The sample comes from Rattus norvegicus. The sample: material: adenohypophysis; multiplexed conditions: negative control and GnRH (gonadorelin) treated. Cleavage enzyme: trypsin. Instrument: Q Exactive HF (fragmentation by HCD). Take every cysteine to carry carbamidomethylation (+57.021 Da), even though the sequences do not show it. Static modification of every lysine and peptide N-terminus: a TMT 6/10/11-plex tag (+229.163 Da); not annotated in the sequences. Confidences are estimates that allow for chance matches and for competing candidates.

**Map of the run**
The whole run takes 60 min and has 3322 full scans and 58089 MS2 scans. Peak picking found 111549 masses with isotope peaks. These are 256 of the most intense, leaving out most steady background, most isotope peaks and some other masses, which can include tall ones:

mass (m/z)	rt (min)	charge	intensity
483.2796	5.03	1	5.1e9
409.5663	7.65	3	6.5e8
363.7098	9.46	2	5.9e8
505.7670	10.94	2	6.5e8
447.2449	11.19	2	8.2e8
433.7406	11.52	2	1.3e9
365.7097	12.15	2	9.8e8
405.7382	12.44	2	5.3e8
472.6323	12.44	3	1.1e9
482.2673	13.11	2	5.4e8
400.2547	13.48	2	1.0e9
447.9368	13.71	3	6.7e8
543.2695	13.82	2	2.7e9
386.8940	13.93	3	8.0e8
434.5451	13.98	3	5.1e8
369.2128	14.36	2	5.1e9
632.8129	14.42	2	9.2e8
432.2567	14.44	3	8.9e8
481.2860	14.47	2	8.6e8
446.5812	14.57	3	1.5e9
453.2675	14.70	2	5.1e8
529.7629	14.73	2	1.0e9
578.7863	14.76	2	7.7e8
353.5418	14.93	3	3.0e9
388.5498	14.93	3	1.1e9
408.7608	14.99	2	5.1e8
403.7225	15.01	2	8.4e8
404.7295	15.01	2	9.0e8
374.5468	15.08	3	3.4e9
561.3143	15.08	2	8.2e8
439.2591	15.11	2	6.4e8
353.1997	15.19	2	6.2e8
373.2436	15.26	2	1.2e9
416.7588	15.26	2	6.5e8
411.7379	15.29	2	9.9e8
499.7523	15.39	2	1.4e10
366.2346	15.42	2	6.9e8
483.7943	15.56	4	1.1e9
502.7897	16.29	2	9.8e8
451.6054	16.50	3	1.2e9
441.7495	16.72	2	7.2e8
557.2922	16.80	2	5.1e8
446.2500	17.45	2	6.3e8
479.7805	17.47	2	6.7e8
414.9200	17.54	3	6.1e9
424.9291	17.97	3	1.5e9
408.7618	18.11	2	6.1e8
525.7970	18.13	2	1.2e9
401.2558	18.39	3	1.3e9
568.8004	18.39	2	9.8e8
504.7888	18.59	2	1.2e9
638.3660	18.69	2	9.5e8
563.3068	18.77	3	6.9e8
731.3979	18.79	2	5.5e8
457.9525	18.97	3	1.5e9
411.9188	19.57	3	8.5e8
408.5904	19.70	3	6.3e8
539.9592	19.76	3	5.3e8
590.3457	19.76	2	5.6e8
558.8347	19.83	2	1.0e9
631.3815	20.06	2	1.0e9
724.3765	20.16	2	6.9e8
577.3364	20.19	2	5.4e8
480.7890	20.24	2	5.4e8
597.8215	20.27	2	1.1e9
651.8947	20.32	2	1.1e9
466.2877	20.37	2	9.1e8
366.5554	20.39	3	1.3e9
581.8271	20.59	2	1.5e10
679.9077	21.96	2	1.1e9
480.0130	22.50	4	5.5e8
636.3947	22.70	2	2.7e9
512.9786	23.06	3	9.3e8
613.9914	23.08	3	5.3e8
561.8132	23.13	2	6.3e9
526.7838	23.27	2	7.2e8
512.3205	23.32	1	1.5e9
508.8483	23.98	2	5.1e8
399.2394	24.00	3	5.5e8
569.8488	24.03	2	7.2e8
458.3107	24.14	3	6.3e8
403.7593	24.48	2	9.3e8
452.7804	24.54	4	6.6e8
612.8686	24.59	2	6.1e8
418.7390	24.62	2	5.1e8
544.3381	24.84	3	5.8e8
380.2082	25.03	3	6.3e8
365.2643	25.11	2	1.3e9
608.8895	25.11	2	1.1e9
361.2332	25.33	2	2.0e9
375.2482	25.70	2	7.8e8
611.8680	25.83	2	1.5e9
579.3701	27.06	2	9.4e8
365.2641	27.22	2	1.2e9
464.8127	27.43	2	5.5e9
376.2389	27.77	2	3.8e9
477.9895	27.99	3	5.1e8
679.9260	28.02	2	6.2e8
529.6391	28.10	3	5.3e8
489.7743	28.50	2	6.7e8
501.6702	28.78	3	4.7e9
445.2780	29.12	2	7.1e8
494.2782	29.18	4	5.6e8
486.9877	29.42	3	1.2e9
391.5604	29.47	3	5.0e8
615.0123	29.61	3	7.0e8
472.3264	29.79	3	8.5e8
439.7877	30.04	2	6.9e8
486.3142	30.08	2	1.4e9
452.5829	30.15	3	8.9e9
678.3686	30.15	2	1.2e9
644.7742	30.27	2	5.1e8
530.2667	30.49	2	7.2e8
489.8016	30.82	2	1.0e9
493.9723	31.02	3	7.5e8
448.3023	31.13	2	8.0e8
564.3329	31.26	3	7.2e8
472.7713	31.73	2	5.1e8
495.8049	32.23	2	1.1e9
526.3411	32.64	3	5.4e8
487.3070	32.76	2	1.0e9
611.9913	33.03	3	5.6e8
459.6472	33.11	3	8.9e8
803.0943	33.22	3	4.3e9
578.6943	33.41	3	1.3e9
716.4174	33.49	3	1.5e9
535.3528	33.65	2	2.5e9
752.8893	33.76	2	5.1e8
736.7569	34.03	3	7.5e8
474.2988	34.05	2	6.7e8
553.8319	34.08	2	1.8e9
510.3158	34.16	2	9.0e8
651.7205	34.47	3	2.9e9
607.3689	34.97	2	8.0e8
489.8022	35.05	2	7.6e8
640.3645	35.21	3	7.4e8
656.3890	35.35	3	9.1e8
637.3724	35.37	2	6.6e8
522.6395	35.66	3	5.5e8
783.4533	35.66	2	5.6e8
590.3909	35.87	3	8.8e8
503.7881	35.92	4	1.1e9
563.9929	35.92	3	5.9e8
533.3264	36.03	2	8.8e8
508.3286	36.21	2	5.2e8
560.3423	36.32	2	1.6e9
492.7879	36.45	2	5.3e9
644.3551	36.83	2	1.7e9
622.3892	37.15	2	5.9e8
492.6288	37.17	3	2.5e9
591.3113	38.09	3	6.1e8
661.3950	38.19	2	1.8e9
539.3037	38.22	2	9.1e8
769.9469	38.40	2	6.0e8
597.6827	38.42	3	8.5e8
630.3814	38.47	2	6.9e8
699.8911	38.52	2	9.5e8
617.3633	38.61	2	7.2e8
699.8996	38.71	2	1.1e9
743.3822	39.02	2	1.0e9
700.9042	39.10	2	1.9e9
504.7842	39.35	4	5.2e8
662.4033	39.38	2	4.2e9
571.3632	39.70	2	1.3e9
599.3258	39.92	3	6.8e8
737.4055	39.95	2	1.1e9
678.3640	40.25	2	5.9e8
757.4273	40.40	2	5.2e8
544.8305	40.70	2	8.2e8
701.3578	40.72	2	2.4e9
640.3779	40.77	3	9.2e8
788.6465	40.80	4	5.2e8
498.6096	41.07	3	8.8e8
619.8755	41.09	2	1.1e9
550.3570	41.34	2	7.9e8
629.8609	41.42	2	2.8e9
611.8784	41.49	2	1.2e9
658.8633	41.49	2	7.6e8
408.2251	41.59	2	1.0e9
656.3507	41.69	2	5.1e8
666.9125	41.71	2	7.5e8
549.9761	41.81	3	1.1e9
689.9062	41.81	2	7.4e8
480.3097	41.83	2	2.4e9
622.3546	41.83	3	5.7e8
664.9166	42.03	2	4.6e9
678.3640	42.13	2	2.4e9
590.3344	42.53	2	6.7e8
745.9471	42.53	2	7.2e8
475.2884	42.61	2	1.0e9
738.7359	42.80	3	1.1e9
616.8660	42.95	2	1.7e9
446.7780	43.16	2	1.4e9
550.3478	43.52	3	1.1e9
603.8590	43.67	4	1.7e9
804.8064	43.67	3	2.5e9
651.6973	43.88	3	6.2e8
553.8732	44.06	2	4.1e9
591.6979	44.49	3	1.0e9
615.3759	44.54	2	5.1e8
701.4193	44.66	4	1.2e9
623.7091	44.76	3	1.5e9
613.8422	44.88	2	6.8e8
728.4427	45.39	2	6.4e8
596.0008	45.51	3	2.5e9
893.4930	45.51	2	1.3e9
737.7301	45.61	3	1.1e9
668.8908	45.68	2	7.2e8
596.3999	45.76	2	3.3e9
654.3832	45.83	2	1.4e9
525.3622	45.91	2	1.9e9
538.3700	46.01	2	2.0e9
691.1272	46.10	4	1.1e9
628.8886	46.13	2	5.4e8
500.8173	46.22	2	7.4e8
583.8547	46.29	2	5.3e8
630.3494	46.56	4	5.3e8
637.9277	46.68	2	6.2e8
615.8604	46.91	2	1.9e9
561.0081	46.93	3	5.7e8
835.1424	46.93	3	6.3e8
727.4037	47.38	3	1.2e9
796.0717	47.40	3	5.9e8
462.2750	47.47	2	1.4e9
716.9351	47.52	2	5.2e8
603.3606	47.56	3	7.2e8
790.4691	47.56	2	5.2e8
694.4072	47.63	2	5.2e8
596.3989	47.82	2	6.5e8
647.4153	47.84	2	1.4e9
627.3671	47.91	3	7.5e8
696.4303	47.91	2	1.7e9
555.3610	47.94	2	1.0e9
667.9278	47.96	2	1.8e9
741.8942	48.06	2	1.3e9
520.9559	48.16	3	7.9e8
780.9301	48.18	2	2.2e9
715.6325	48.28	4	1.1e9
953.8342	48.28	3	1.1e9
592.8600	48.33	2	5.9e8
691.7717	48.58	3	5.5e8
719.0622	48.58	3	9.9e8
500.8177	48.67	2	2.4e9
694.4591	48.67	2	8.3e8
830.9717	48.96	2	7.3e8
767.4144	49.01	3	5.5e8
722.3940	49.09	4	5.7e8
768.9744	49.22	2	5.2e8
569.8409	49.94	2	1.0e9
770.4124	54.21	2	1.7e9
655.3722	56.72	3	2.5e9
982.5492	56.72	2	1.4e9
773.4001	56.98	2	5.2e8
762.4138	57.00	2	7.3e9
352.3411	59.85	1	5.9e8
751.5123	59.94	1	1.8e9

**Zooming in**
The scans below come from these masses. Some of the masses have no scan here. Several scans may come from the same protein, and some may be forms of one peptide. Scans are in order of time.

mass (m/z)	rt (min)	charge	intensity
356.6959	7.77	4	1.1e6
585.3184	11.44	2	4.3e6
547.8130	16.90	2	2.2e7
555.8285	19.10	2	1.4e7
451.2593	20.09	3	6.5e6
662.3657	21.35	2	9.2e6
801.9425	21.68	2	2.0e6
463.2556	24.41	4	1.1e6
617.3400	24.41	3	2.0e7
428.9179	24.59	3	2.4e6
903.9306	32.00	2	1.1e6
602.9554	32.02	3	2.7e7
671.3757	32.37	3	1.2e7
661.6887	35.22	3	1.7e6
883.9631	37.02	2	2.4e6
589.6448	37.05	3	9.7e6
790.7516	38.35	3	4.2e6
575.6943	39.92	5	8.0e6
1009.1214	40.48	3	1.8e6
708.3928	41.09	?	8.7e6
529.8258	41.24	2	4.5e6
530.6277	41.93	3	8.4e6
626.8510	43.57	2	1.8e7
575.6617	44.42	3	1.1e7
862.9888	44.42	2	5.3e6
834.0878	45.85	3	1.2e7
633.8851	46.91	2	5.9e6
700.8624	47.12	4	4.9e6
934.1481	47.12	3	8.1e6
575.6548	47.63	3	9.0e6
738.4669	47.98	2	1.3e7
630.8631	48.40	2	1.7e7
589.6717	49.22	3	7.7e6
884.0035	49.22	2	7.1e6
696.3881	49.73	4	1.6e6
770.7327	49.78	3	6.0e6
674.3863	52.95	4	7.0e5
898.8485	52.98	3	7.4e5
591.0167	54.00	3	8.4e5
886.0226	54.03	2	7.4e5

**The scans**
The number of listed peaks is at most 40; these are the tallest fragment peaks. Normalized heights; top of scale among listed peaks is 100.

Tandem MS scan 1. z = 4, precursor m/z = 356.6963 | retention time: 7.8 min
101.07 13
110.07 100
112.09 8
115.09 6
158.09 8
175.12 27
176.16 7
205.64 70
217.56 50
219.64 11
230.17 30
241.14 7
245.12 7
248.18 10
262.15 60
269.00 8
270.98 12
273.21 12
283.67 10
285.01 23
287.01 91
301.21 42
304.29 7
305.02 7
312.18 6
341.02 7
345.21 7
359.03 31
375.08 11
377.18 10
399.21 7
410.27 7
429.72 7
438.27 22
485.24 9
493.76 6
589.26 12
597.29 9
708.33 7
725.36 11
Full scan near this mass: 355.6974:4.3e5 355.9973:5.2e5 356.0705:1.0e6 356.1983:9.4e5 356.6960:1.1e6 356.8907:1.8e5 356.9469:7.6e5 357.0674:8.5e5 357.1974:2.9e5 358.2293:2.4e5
Best hit: AHQLRPN[+0.9840]DSR, 0.95
Marked peaks: Imm-Q (101.07); Imm-H (110.07); Imm-R-NH3 (112.09); y1-NH3 (158.09); y1 (175.12); b2²⁺ (219.64); whole tag (230.17); y2-NH3 (245.12); y2 (262.15); a1 (273.21); b3²⁺ (283.67); b1 (301.21); y3 (377.18); a2 (410.27); y7²⁺ (429.72); b2 (438.27); y8-NH3²⁺ (485.24); y8²⁺ (493.76); y5 (589.26)

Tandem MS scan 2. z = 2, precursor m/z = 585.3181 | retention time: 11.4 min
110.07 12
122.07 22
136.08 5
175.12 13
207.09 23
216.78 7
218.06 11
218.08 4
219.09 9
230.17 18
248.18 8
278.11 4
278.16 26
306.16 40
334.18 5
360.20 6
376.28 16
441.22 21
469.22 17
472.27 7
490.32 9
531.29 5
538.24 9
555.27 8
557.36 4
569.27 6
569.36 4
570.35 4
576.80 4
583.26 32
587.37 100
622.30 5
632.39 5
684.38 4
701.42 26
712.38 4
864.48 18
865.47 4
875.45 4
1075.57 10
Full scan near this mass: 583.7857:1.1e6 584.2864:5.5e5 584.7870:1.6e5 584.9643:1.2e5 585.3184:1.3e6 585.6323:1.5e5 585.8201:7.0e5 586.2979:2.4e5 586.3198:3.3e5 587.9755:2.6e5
Best hit: not identified

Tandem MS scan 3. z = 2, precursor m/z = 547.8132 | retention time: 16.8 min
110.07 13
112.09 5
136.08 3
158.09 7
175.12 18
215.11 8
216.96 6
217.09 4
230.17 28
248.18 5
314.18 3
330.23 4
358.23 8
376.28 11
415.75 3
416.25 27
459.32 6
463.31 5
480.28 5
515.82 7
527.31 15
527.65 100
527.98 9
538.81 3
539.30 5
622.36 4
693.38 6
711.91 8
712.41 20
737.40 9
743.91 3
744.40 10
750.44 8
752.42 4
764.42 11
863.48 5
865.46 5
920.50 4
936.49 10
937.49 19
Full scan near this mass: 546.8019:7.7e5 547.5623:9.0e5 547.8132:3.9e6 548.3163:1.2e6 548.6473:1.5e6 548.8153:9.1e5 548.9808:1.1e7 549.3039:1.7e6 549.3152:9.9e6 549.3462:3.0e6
Best hit: QYTAAVGR, 0.99
Marked peaks: Imm-R-NH3 (112.09); Imm-Y (136.08); y1-NH3 (158.09); y1 (175.12); y2-NH3 (215.11); whole tag (230.17); y3-NH3 (314.18); a1 (330.23); b1 (358.23); precursor-H2O²⁺ (538.81); precursor-NH3²⁺ (539.30); b4 (693.38); y7 (737.40); b5 (764.42); b6 (863.48); b7 (920.50)

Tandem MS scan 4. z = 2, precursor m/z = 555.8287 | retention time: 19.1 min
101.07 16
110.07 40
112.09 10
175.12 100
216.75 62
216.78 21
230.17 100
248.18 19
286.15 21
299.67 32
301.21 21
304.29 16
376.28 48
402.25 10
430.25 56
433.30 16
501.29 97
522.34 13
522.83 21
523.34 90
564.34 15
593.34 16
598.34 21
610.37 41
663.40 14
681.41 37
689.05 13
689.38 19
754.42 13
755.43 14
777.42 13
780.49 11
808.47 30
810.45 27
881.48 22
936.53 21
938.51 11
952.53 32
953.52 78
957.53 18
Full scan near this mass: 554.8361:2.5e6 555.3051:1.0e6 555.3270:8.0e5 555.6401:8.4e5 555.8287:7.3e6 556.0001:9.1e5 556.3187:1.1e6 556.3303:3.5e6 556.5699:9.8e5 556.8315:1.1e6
Best hit: AEAPPLQR, 0.99
Marked peaks: Imm-Q (101.07); Imm-R-NH3 (112.09); y1 (175.12); whole tag (230.17); y2-NH3 (286.15); b1 (301.21); a2 (402.25); b2 (430.25); b3 (501.29); y5-NH3 (593.34); b4 (598.34); y5 (610.37); y6 (681.41); b6 (808.47); y7 (810.45); b7 (936.53)

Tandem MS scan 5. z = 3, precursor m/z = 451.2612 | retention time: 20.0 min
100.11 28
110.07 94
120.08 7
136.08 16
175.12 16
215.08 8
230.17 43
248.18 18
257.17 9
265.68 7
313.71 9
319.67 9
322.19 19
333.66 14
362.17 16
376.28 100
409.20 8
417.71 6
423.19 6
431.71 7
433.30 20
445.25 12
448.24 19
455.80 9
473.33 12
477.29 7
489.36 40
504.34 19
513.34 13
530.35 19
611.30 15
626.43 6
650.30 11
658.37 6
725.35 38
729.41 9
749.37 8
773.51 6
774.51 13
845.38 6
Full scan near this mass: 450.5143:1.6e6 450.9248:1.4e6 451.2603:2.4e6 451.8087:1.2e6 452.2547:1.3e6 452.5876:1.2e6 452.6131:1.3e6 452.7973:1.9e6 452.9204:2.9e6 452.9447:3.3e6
Best hit: GSEM[+15.9949]VVAGK, 0.99
Marked peaks: whole tag (230.17); y1 (376.28); y2 (433.30); y3 (504.34); b4 (650.30); b5 (749.37)

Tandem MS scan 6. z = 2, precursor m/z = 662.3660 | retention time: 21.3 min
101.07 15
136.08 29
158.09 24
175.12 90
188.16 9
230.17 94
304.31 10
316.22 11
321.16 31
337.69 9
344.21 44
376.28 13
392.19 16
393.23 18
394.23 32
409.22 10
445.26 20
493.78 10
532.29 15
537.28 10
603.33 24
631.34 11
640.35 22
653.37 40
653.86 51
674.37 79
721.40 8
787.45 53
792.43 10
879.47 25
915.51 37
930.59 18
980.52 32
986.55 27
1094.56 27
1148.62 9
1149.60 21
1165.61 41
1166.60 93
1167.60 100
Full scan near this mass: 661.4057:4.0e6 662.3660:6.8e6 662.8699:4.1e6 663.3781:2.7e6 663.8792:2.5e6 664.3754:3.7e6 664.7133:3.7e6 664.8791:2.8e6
Best hit: NTSAAIQAYR, 0.99
Marked peaks: Imm-Q (101.07); Imm-Y (136.08); y1-NH3 (158.09); y1 (175.12); whole tag (230.17); a1 (316.22); y2-NH3 (321.16); b1 (344.21); y3-NH3 (392.19); y3 (409.22); b2 (445.26); b3 (532.29); y4 (537.28); b4 (603.33); precursor-NH3²⁺ (653.86); b5 (674.37); y6 (721.40); b6 (787.45); y7 (792.43); y8 (879.47); b7 (915.51); y9 (980.52); b8 (986.55)

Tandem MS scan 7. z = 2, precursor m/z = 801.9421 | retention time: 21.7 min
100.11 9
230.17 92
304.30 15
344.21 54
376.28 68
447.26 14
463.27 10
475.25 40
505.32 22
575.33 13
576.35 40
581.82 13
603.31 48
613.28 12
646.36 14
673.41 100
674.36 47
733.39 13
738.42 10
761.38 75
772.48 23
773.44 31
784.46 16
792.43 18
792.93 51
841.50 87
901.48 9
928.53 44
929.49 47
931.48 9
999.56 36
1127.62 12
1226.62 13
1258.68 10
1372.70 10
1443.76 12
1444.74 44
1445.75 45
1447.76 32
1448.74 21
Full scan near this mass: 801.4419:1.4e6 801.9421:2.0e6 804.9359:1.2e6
Best hit: NMQASPAPAEK via the M+1 peak, 0.99
Marked peaks: whole tag (230.17); b1 (344.21); y1 (376.28); a2 (447.26); b2 (475.25); y2 (505.32); a3 (575.33); y3 (576.35); b3 (603.31); a4 (646.36); y4 (673.41); b4 (674.36); a5 (733.39); b5 (761.38); precursor-H2O²⁺ (792.43); precursor-NH3²⁺ (792.93); y6 (841.50); a7 (901.48); y7 (928.53); b7 (929.49); y8 (999.56); y9 (1127.62); b10 (1226.62); y10 (1258.68)

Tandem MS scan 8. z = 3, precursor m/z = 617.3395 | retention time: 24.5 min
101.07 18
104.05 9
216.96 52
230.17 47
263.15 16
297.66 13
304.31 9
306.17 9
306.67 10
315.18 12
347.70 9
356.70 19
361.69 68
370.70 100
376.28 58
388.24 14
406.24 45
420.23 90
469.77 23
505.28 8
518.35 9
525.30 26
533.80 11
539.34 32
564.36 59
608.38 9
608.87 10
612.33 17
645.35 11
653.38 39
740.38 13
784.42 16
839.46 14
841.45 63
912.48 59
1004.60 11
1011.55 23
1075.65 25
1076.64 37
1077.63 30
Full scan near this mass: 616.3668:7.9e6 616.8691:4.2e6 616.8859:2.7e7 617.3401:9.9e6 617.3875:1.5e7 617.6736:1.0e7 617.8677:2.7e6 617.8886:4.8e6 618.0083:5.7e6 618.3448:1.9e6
Best hit: SAHSQVVAGMNYK, 0.99
Marked peaks: Imm-Q (101.07); Imm-M (104.05); whole tag (230.17); b3²⁺ (263.15); b4-H2O²⁺ (297.66); b4²⁺ (306.67); b5-H2O²⁺ (361.69); b5²⁺ (370.70); y1 (376.28); b2 (388.24); b6²⁺ (420.23); b7²⁺ (469.77); b8²⁺ (505.28); b3 (525.30); b9²⁺ (533.80); y2 (539.34); b4 (612.33); y3 (653.38); b5 (740.38); y4 (784.42); b6 (839.46); y5 (841.45); y6 (912.48); y7 (1011.55)

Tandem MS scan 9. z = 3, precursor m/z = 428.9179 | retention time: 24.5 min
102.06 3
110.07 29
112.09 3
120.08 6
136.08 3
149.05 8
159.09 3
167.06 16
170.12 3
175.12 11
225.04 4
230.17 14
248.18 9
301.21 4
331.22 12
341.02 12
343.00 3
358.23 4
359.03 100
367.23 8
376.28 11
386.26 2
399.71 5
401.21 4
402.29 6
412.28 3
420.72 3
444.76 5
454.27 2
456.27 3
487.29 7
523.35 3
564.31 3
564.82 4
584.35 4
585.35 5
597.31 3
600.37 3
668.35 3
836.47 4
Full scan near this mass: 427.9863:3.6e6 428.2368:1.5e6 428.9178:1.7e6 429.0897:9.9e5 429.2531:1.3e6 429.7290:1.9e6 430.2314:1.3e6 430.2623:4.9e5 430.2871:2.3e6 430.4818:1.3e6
Best hit: AWLAGRPER, 0.90
Marked peaks: Imm-E (102.06); Imm-R-NH3 (112.09); Imm-W (159.09); y1 (175.12); whole tag (230.17); b1 (301.21); y3 (401.21); b2 (487.29); y5-NH3 (597.31); b3 (600.37); y6-NH3 (668.35)

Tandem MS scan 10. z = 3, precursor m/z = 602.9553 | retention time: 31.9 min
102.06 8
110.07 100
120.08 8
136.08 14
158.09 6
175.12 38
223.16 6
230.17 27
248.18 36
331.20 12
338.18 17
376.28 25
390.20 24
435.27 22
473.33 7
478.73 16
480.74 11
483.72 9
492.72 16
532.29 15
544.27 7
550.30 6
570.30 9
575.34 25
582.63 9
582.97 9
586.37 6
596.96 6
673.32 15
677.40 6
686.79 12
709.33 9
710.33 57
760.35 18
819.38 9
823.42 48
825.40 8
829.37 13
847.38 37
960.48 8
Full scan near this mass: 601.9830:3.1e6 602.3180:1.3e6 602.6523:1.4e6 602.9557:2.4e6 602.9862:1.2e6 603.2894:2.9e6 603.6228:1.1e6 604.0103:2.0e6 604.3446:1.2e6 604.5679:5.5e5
Best hit: CPGESSHICDFIR, 0.99
Marked peaks: Imm-E (102.06); Imm-H (110.07); Imm-F (120.08); y1-NH3 (158.09); y1 (175.12); whole tag (230.17); int(SHI) (338.18); b1 (390.20); y3 (435.27); y7²⁺ (480.74); b7-H2O²⁺ (483.72); b7²⁺ (492.72); y4-H2O (532.29); b3 (544.27); y4 (550.30); b4 (673.32); b10²⁺ (686.79); y12²⁺ (709.33); y5 (710.33); b5 (760.35); y6 (823.42); b6-H2O (829.37); b6 (847.38); y7 (960.48)

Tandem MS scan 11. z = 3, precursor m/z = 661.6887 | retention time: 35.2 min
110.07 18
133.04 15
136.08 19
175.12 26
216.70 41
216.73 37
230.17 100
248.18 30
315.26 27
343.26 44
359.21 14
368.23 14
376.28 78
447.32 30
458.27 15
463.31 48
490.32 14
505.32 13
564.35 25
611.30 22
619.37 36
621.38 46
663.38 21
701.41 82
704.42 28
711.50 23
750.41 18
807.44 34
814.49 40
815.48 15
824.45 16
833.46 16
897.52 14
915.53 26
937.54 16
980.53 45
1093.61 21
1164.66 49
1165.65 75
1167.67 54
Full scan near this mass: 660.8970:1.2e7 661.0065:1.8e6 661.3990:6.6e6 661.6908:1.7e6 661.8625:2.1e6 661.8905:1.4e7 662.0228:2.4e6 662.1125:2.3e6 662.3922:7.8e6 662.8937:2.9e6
Best hit: VTVGDITCTGEGTSK, 0.99
Marked peaks: Imm-C(cam) (133.04); whole tag (230.17); y1 (376.28); y2 (463.31); y3 (564.35); y4 (621.38); b5 (701.41); y5 (750.41); y6 (807.44); b6 (814.49); b7-H2O (897.52); b7 (915.53)

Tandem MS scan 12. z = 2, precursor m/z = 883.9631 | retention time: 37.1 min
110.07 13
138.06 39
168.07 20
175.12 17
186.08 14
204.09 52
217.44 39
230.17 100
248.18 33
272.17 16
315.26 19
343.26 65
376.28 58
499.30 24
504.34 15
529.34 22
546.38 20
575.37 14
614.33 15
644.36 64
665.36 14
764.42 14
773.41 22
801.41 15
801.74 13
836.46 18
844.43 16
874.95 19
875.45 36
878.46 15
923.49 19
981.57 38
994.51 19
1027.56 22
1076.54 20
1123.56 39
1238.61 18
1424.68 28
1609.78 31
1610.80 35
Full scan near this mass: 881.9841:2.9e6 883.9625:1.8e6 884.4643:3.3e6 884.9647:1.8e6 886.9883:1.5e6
Best hit: LWDEASTCAQK, 0.99
Marked peaks: whole tag (230.17); a1 (315.26); b1 (343.26); y1 (376.28); y2 (504.34); b2 (529.34); y3 (575.37); b3 (644.36); b4 (773.41); y5 (836.46); b5 (844.43); precursor-H2O²⁺ (874.95); precursor-NH3²⁺ (875.45); y6 (923.49); y7 (994.51); y8 (1123.56); y9 (1238.61); y10 (1424.68)

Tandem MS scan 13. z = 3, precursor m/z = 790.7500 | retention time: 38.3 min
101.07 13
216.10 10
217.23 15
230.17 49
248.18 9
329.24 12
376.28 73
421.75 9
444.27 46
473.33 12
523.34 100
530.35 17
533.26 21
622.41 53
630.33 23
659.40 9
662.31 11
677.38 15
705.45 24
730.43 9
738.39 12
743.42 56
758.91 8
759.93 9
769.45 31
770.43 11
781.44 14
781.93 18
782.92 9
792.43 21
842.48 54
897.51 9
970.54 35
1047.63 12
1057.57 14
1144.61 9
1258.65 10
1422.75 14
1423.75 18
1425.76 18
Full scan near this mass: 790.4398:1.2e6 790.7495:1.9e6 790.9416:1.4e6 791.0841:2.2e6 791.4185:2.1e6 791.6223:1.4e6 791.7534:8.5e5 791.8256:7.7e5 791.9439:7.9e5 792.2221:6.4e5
Best hit: VN[+0.9840]GEIVQSSNTNQM[+15.9949]VFK, 0.99
Marked peaks: Imm-Q (101.07); int(QS) (216.10); whole tag (230.17); b1 (329.24); y1 (376.28); b2 (444.27); y2 (523.34); y3 (622.41); b4 (630.33); y4-CH4SO (705.45); b5 (743.42); y4 (769.45); b6 (842.48); y5 (897.51); b7 (970.54); b8 (1057.57); b9 (1144.61); b10 (1258.65)

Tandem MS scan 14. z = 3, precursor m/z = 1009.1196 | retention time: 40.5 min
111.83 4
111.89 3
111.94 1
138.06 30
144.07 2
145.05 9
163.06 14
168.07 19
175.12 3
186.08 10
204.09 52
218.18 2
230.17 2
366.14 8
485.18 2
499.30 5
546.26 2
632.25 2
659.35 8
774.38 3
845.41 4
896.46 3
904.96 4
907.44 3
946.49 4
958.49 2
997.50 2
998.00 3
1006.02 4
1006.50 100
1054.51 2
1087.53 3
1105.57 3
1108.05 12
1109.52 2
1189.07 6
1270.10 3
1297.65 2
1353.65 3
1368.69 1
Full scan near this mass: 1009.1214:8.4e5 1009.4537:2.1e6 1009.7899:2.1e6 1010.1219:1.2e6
Best hit: N[+1216.4229]CSIFLADINQER, 0.90
Marked peaks: HexNAc fragment (138.06); HexNAc fragment (144.07); HexNAc-2H2O (168.07); y1 (175.12); HexNAc-H2O (186.08); HexNAc (204.09); whole tag (230.17); HexHexNAc (366.14); y4 (546.26); y5 (659.35); y6 (774.38); y7 (845.41); Y0²⁺ (904.96); b6-H2O (946.49); y8 (958.49); Y1²⁺ (1006.50); y9-H2O (1087.53); y9 (1105.57); Y2²⁺ (1108.05); Y3²⁺ (1189.07); Y4²⁺ (1270.10)

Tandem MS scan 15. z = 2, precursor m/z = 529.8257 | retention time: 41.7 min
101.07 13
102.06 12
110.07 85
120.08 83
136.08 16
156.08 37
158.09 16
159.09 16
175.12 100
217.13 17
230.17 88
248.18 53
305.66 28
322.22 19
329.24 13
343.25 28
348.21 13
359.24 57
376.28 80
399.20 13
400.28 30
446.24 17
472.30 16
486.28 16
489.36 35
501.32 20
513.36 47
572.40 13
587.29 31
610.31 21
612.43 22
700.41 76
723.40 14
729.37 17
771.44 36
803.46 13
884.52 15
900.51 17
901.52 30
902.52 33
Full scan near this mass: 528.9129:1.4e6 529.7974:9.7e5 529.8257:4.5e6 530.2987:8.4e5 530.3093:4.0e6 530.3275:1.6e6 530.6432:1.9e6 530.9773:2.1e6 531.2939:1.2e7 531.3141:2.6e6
Best hit: LELDALR, 0.45
Marked peaks: Imm-E (102.06); y1-NH3 (158.09); y1 (175.12); whole tag (230.17); b1 (343.25); y3 (359.24); b2 (472.30); b4 (700.41); b5 (771.44); b6 (884.52)

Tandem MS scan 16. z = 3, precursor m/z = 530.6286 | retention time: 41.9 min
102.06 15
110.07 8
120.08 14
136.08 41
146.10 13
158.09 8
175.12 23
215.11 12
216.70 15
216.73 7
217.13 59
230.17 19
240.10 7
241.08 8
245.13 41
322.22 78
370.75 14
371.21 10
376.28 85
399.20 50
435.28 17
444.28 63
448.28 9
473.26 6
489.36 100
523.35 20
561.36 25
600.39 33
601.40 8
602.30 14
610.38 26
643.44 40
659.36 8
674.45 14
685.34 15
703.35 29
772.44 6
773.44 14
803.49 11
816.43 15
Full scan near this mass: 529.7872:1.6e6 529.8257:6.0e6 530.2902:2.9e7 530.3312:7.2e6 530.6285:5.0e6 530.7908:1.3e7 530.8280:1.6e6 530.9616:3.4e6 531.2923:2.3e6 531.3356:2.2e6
Best hit: DGAETLYSFK via the M+1 peak, 0.99
Marked peaks: Imm-E (102.06); Imm-F (120.08); Imm-Y (136.08); whole tag (230.17); y1 (376.28); b3 (473.26); y2 (523.35); b4 (602.30); y3 (610.38); b5-H2O (685.34); b5 (703.35); y4 (773.44); b6 (816.43)

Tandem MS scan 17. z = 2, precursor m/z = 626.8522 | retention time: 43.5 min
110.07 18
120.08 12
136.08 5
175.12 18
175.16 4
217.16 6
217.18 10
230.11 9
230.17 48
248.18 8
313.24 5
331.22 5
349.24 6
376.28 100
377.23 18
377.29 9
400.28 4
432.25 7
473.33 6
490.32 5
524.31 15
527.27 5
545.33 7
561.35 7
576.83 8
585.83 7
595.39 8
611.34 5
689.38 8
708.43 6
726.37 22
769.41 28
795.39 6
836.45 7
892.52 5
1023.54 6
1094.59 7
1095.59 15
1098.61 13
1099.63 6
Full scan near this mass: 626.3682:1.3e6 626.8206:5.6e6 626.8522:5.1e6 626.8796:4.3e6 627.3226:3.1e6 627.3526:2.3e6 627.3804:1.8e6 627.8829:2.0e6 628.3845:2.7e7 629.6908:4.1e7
Best hit: TMVQFLER, 0.90
Marked peaks: Imm-F (120.08); y1 (175.12); whole tag (230.17); b1 (331.22); b4 (689.38); b5 (836.45)

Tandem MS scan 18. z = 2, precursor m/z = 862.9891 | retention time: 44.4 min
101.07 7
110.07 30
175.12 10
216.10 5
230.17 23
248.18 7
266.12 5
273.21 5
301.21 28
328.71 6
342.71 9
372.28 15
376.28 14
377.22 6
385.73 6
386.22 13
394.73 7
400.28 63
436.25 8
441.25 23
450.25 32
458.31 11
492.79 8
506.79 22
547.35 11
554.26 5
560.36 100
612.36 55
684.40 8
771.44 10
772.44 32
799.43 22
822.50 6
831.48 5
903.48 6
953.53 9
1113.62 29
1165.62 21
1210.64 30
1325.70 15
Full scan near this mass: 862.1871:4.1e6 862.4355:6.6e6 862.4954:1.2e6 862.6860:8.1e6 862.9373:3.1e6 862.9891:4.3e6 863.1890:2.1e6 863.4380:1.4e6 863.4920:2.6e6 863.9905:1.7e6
Best hit: AVPDPLMPDPSK, 0.99
Marked peaks: whole tag (230.17); a1 (273.21); b1 (301.21); a2 (372.28); y1 (376.28); b2 (400.28); y3 (560.36); b4 (612.36); y5 (772.44); b6 (822.50); y6 (903.48); b7 (953.53); y8 (1113.62); b9 (1165.62); y9-H2O (1210.64); y10 (1325.70)

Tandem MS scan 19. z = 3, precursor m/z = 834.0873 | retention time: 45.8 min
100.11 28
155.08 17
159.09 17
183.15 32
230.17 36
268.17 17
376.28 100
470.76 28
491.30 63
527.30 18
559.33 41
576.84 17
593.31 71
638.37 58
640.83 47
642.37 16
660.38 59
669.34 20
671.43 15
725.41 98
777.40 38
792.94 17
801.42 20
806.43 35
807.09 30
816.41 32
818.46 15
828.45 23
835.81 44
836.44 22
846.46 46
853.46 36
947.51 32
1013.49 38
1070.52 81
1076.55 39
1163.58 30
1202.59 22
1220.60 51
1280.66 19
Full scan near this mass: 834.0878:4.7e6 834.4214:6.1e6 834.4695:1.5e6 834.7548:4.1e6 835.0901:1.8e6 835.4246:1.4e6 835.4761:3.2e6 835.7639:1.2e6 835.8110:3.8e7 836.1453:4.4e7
Best hit: ETVTWTESGPLGCQSFDK, 0.99
Marked peaks: int(GP) (155.08); Imm-W (159.09); whole tag (230.17); int(GPL) (268.17); y1 (376.28); y2 (491.30); b3 (559.33); y3 (638.37); y9²⁺ (640.83); b4-H2O (642.37); b4 (660.38); y10²⁺ (669.34); y4 (725.41); b5-H2O (828.45); y5-NH3 (836.44); b5 (846.46); y5 (853.46); b6 (947.51); y6 (1013.49); y7 (1070.52); b7 (1076.55); b8 (1163.58); b9-H2O (1202.59); b9 (1220.60); y9 (1280.66)

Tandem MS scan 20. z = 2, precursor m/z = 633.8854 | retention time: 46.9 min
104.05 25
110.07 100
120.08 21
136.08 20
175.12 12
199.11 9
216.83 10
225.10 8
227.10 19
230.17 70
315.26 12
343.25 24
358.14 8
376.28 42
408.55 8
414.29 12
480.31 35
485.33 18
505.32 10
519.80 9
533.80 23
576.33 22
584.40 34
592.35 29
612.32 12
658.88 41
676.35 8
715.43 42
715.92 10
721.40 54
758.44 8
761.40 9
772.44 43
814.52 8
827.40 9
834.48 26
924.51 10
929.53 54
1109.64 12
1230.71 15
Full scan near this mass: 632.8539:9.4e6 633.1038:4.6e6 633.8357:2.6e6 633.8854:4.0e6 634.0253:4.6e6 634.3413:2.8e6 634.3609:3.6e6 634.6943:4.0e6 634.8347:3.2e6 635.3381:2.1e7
Best hit: IWASFGK, 0.25
Marked peaks: Imm-F (120.08); whole tag (230.17); a1 (315.26); b1 (343.25); y1 (376.28); y5-NH3 (721.40); b5 (834.48); y6 (924.51)

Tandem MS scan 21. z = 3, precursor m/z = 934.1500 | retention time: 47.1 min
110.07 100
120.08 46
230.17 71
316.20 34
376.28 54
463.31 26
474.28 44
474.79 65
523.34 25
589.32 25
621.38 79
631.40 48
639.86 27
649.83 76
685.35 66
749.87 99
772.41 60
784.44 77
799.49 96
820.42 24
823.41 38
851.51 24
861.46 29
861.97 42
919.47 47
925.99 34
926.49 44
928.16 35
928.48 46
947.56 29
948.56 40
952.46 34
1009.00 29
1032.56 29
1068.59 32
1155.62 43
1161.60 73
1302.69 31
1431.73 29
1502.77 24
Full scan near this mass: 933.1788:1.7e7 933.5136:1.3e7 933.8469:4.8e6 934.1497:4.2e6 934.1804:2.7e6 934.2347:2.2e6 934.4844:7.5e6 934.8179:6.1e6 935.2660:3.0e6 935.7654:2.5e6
Best hit: DIAAGDFIEHAEFSGNLYGTSK, 0.99
Marked peaks: Imm-H (110.07); Imm-F (120.08); whole tag (230.17); y1 (376.28); y2 (463.31); y4 (621.38); b10²⁺ (649.83); b11²⁺ (685.35); b12²⁺ (749.87); b6 (772.41); y5 (784.44); y13²⁺ (820.42); b13²⁺ (823.41); b7 (919.47); b16²⁺ (952.46); b17²⁺ (1009.00); b8 (1032.56); y8 (1068.59); y9 (1155.62); b9 (1161.60); y10 (1302.69); y11 (1431.73); y12 (1502.77)

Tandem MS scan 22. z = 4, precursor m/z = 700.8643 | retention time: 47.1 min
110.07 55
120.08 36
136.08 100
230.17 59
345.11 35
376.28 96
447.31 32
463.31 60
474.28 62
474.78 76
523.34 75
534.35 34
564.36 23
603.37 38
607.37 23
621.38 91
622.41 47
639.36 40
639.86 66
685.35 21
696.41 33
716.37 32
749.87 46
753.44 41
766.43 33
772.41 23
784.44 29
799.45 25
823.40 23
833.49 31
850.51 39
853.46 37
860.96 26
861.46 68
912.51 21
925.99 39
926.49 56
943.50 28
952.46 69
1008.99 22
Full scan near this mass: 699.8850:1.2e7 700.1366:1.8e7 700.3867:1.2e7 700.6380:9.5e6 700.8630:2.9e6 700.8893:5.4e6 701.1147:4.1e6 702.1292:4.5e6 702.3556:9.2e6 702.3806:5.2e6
Same neutral mass as scan 21, at another charge and at about the same time. The peaks in common include that scan's b12²⁺, b13²⁺, b16²⁺, b17²⁺, y1, y2, y4 and y5.
Best hit: DIAAGDFIEHAEFSGNLYGTSK, 0.90
Marked peaks: Imm-H (110.07); Imm-F (120.08); Imm-Y (136.08); whole tag (230.17); y1 (376.28); y2 (463.31); y3 (564.36); y4-H2O (603.37); y4 (621.38); b5-H2O (639.36); b11²⁺ (685.35); y11²⁺ (716.37); b12²⁺ (749.87); y5-H2O (766.43); b6 (772.41); y5 (784.44); b13²⁺ (823.40); b16²⁺ (952.46); b17²⁺ (1008.99)

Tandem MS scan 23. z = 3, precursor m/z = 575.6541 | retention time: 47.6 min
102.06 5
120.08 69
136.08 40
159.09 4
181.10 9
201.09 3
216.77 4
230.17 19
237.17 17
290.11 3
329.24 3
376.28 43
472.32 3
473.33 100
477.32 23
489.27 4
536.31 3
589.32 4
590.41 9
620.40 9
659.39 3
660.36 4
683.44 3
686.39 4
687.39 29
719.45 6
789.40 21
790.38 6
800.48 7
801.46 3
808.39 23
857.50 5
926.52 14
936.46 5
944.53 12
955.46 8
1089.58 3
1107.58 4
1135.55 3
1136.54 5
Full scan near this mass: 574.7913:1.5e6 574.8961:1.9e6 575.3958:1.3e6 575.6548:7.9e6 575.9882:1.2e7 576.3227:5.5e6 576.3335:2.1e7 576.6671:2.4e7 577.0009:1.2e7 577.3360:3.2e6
Best hit: VCFGDFPTVPK, 0.99
Marked peaks: Imm-F (120.08); whole tag (230.17); y2²⁺ (237.17); b1 (329.24); y1 (376.28); y2 (473.33); b2 (489.27); y8-H2O²⁺ (536.31); b5-H2O (790.38); b5 (808.39); b6 (955.46); b8-H2O (1135.55)
Likely interfering peptide: TENLLGSYFPK (3+), giving y3 (620.40); b4 (687.39); b5 (800.48); b6 (857.50); b7 (944.53)

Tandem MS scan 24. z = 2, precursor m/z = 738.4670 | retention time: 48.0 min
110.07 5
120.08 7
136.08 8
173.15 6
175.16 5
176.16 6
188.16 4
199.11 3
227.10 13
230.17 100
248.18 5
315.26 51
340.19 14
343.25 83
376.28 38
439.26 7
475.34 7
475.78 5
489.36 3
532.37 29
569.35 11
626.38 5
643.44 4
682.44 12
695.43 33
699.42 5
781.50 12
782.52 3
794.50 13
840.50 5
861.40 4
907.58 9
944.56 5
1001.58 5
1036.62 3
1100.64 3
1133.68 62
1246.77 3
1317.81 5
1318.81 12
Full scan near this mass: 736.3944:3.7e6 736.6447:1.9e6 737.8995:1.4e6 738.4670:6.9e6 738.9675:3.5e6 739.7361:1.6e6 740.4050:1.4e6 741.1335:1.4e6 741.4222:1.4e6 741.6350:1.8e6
Best hit: LPELVYGVK, 0.99
Marked peaks: Imm-Y (136.08); int(PE-CO) (199.11); int(PE) (227.10); whole tag (230.17); a1 (315.26); int(PEL) (340.19); b1 (343.25); y1 (376.28); int(PELV) (439.26); y2 (475.34); y3 (532.37); b3 (569.35); b4 (682.44); y4 (695.43); b5 (781.50); y5 (794.50); y6 (907.58); b6 (944.56); b7 (1001.58); y7 (1036.62); y8 (1133.68)

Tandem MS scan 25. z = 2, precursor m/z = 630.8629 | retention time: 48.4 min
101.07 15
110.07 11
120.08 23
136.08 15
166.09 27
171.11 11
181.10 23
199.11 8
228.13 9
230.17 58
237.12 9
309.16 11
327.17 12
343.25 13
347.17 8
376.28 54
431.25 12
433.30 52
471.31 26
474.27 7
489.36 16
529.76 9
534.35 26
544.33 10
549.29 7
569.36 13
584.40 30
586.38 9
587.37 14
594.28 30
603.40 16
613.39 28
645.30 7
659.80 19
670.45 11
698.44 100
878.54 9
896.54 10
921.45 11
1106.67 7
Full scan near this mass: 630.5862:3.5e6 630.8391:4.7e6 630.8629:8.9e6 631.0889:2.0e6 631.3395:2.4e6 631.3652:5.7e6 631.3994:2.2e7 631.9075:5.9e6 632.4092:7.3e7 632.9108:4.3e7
Best hit: LQLNPTQAF, 0.99
Marked peaks: Imm-Q (101.07); Imm-F (120.08); y1 (166.09); whole tag (230.17); y2 (237.12); int(PTQ-H2O) (309.16); int(PTQ) (327.17); b1 (343.25); y3-H2O (347.17); b2 (471.31); b3 (584.40); a4 (670.45); b4 (698.44); b6-H2O (878.54); b6 (896.54)

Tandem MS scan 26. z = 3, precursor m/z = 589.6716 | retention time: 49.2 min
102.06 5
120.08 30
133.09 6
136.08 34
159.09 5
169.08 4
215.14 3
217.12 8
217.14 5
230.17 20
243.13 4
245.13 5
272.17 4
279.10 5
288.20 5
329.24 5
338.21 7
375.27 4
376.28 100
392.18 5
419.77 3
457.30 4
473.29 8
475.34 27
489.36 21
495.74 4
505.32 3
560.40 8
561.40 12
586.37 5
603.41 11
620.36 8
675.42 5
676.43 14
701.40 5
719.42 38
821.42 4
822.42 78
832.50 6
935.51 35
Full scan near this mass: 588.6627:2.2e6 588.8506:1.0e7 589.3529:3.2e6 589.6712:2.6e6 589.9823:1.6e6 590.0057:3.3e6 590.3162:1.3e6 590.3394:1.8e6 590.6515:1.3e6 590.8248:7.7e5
Best hit: VSGFSDLIEDVK, 0.99
Marked peaks: Imm-E (102.06); Imm-F (120.08); int(IE-CO) (215.14); whole tag (230.17); int(IE) (243.13); b1 (329.24); y1 (376.28); b3 (473.29); y2 (475.34); b4 (620.36); y4-H2O (701.40); y4 (719.42); b6 (822.42); y5 (832.50); b7 (935.51)

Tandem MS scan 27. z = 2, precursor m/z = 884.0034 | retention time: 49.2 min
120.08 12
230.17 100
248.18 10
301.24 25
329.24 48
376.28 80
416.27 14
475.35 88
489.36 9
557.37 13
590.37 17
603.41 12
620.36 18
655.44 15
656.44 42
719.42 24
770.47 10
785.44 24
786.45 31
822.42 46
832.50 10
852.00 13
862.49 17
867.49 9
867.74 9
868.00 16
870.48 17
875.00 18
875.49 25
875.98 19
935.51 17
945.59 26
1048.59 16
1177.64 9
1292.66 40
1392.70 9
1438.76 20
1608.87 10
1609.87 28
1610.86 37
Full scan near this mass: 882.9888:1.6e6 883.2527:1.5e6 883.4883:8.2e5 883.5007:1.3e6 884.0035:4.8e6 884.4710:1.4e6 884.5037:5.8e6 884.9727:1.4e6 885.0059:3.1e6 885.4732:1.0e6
The same neutral mass as scan 26, at another charge and at about the same time. Shared peaks include that scan's b1, b4, b6, b7, y1, y2, y4 and y5.
Best hit: VSGFSDLIEDVK, 0.99
Marked peaks: Imm-F (120.08); whole tag (230.17); a1 (301.24); b1 (329.24); y1 (376.28); b2 (416.27); y2 (475.35); y3 (590.37); b4 (620.36); y4 (719.42); b6 (822.42); y5 (832.50); precursor-H2O²⁺ (875.00); precursor-NH3²⁺ (875.49); b7 (935.51); y6 (945.59); b8 (1048.59); b9 (1177.64); b10 (1292.66); y11 (1438.76)

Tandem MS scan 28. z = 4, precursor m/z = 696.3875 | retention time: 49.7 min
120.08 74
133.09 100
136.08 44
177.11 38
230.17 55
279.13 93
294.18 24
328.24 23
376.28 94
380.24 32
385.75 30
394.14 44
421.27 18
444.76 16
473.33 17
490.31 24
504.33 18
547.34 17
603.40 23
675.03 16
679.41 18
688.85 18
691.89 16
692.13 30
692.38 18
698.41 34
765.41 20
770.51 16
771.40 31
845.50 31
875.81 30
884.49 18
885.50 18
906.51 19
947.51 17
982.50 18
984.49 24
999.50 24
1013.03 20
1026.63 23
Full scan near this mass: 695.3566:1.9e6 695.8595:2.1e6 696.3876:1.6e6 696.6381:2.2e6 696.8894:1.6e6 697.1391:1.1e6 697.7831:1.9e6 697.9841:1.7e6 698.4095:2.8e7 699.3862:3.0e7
Best hit: KGDEVQCEIEELGVIINK + a sodium ion in place of a proton (+21.982 Da) (site open), 0.40
Marked peaks: whole tag (230.17); y1 (376.28); b3²⁺ (380.24); b4²⁺ (444.76); y2 (490.31); y3 (603.40); precursor-H2O⁴⁺ (691.89); precursor-NH3⁴⁺ (692.13); precursor-NH3⁴⁺+i (692.38); b13²⁺ (984.49)

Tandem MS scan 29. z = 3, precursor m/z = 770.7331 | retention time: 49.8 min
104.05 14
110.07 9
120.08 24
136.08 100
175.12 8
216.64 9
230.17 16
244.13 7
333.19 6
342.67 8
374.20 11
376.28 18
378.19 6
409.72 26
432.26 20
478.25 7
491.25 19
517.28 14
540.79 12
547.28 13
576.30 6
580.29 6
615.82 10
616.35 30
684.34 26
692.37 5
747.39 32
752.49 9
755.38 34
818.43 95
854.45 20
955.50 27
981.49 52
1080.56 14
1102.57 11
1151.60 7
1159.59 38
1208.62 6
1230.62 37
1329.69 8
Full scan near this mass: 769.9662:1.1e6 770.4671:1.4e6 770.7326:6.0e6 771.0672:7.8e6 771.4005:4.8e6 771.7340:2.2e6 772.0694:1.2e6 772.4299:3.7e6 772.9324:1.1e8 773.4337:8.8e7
Best hit: ATDVMAYVAGFTVAHDVSAR, 0.99
Marked peaks: Imm-M (104.05); Imm-H (110.07); Imm-F (120.08); Imm-Y (136.08); y1 (175.12); whole tag (230.17); y3 (333.19); y6²⁺ (342.67); y7²⁺ (378.19); y4 (432.26); y9²⁺ (478.25); b3 (517.28); y5 (547.28); y11²⁺ (580.29); y12²⁺ (615.82); b4 (616.35); y6 (684.34); b5 (747.39); y7 (755.38); b6 (818.43); y8 (854.45); y9 (955.50); b7 (981.49); b8 (1080.56); y10 (1102.57); b9 (1151.60); y11 (1159.59); b10 (1208.62); y12 (1230.62); y13 (1329.69)

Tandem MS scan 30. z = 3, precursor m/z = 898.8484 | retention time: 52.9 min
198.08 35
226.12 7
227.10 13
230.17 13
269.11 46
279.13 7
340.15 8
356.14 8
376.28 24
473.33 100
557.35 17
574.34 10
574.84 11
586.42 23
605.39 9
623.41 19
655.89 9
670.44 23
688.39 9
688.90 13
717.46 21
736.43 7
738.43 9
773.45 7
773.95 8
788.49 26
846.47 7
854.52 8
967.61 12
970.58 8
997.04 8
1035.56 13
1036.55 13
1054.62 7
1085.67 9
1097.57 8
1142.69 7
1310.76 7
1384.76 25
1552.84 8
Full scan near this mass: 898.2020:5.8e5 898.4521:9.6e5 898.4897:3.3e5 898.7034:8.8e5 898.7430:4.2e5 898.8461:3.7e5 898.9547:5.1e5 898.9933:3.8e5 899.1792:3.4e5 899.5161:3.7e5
Best hit: VLDLPSLSSQDPAGPSLAMLPK, 0.99
Marked peaks: int(PAG) (226.12); whole tag (230.17); y1 (376.28); y2 (473.33); b3 (557.35); y3 (586.42); y11²⁺ (655.89); b4 (670.44); y4 (717.46); y5 (788.49); b6 (854.52); b7 (967.61); y8 (1085.67); y9 (1142.69); y11 (1310.76); b11 (1384.76); b13 (1552.84)

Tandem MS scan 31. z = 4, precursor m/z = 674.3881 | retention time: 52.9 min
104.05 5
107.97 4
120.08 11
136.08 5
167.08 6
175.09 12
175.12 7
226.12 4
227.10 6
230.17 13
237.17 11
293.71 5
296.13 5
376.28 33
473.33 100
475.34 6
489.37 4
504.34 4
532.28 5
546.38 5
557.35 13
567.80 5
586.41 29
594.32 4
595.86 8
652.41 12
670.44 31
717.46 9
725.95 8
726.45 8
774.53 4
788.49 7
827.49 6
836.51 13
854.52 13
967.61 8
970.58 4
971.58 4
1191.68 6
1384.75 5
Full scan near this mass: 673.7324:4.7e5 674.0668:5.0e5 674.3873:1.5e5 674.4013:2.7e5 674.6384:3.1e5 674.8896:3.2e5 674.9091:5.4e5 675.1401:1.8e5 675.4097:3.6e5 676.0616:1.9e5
Same neutral mass as scan 30, in a different charge state and at about the same time. Shared peaks include that scan's b6, b7, b11, y1, y2, y3, y4 and y5.
Best hit: VLDLPSLSSQDPAGPSLAMLPK, 0.90
Marked peaks: Imm-M (104.05); int(PAG) (226.12); whole tag (230.17); y2²⁺ (237.17); y3²⁺ (293.71); y1 (376.28); y2 (473.33); b3 (557.35); y3 (586.41); b4 (670.44); y4 (717.46); y5 (788.49); b6-H2O (836.51); b6 (854.52); b7 (967.61); y7-NH3 (971.58); b11 (1384.75)

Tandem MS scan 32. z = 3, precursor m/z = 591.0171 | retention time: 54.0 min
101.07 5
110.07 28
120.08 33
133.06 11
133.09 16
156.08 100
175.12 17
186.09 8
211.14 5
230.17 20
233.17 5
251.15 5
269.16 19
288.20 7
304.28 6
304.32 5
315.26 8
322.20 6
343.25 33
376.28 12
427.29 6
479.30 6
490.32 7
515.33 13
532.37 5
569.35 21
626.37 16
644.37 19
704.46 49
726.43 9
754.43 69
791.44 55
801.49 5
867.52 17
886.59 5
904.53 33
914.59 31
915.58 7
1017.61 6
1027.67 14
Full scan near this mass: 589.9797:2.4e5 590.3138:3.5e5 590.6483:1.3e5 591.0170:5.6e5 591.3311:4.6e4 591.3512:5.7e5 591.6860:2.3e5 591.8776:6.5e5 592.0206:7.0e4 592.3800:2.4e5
Best hit: IPEGQILFENLLR, 0.99
Marked peaks: Imm-Q (101.07); Imm-F (120.08); y1 (175.12); int(GQ) (186.09); whole tag (230.17); y2 (288.20); a1 (315.26); b1 (343.25); y4 (515.33); b3 (569.35); b4 (626.37); y5 (644.37); a5 (726.43); b5 (754.43); y6 (791.44); b6 (867.52); y7 (904.53); y8 (1017.61)

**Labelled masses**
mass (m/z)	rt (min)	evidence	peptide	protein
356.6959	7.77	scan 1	AHQLRPN[+0.9840]DSR	Cdc23
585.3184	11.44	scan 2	unassigned	-
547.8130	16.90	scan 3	QYTAAVGR	Itih4
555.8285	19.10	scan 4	AEAPPLQR	Prkra
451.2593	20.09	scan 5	GSEM[+15.9949]VVAGK	Itih4
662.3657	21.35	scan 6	NTSAAIQAYR	Cdc23
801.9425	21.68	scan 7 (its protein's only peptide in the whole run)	NMQASPAPAEK via the M+1 peak	Elac2 (rests on one peptide)
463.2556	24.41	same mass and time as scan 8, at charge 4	SAHSQVVAGMNYK	Map1 (or a close relative)
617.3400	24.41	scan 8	SAHSQVVAGMNYK	Map1 (or a close relative)
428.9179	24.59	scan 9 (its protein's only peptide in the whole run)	AWLAGRPER	Gp1bb (rests on one peptide)
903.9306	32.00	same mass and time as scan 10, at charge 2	CPGESSHICDFIR	Ppt1
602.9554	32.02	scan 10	CPGESSHICDFIR	Ppt1
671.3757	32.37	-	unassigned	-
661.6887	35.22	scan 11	VTVGDITCTGEGTSK	Prkra
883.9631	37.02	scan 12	LWDEASTCAQK	Cdc23
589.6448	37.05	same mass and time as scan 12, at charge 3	LWDEASTCAQK	Cdc23
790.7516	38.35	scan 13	VN[+0.9840]GEIVQSSNTNQM[+15.9949]VFK	Fahd2a
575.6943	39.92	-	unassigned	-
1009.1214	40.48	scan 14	N[+1216.4229]CSIFLADINQER	Ppt1
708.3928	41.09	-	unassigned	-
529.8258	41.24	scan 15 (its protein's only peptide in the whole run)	LELDALR (only a guess)	Mafg, if the peptide is right (rests on one peptide)
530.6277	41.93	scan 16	DGAETLYSFK via the M+1 peak	Map1 (or a close relative)
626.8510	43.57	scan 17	TMVQFLER	Fahd2a
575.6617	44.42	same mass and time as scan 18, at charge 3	AVPDPLMPDPSK	Prkra
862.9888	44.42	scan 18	AVPDPLMPDPSK	Prkra
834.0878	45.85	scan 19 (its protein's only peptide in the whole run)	ETVTWTESGPLGCQSFDK	Sphkap (rests on one peptide)
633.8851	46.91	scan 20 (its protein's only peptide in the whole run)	IWASFGK (only a guess)	Rcvrn, if the peptide is right (rests on one peptide)
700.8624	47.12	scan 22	DIAAGDFIEHAEFSGNLYGTSK	Guk1
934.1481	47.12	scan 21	DIAAGDFIEHAEFSGNLYGTSK	Guk1
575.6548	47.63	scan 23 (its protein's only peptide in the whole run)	VCFGDFPTVPK	Elac2 (rests on one peptide)
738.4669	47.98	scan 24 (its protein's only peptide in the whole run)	LPELVYGVK	Irgm (rests on one peptide)
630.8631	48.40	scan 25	LQLNPTQAF	Map1lc3a
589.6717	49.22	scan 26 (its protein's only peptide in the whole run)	VSGFSDLIEDVK	Chn3 (rests on one peptide)
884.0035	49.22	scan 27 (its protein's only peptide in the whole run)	VSGFSDLIEDVK	Chn3 (rests on one peptide)
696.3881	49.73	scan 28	KGDEVQCEIEELGVIINK + a sodium ion in place of a proton (+21.982 Da) (site open) (only a guess)	Fahd2a, if the peptide is right
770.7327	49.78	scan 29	ATDVMAYVAGFTVAHDVSAR	Fahd2a
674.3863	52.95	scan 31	VLDLPSLSSQDPAGPSLAMLPK	Itih4
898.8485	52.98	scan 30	VLDLPSLSSQDPAGPSLAMLPK	Itih4
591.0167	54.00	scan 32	IPEGQILFENLLR	Syne3
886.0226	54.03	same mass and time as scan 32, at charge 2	IPEGQILFENLLR	Syne3

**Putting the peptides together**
- Scans 1, 6 and 12: 3 peptides of Cell division cycle 23 (Cdc23, A0A8I6AB31). These scans cover residues 380-389, 425-434 and 525-535 of its 597 residues.
- Scans 3, 5, 30 and 31: 3 peptides of Inter alpha-trypsin inhibitor, heavy chain 4 (Itih4, F7EYF5). These scans cover residues 104-111, 488-496 and 700-721 of its 933 residues.
- Scans 4, 11 and 18: 3 peptides of Interferon-inducible double-stranded RNA-dependent protein kinase activator A (Prkra, Q4V8C7). These scans cover residues 8-15, 70-84 and 108-119 of its 313 residues.
- Scans 7 and 23: 2 peptides of Zinc phosphodiesterase ELAC protein 2 (Elac2, Q8CGS5). These scans cover residues 465-475 and 751-761 of its 827 residues.
- Scans 8 and 16: 2 peptides of T-kininogen 1 (Map1, P01048). These scans cover residues 66-75 and 183-195 of its 430 residues. Each could also come from a close relative.
- Scans 10 and 14: 2 peptides of Palmitoyl-protein thioesterase 1 (Ppt1, P45479). These scans cover residues 152-164 and 197-209 of its 306 residues.
- Scans 13, 17 and 29: 3 peptides of Oxaloacetate tautomerase Fahd2a, mitochondrial (Fahd2a, B2RYW9). These scans cover residues 65-72, 175-194 and 238-254 of its 313 residues. Scan 28 may belong here too.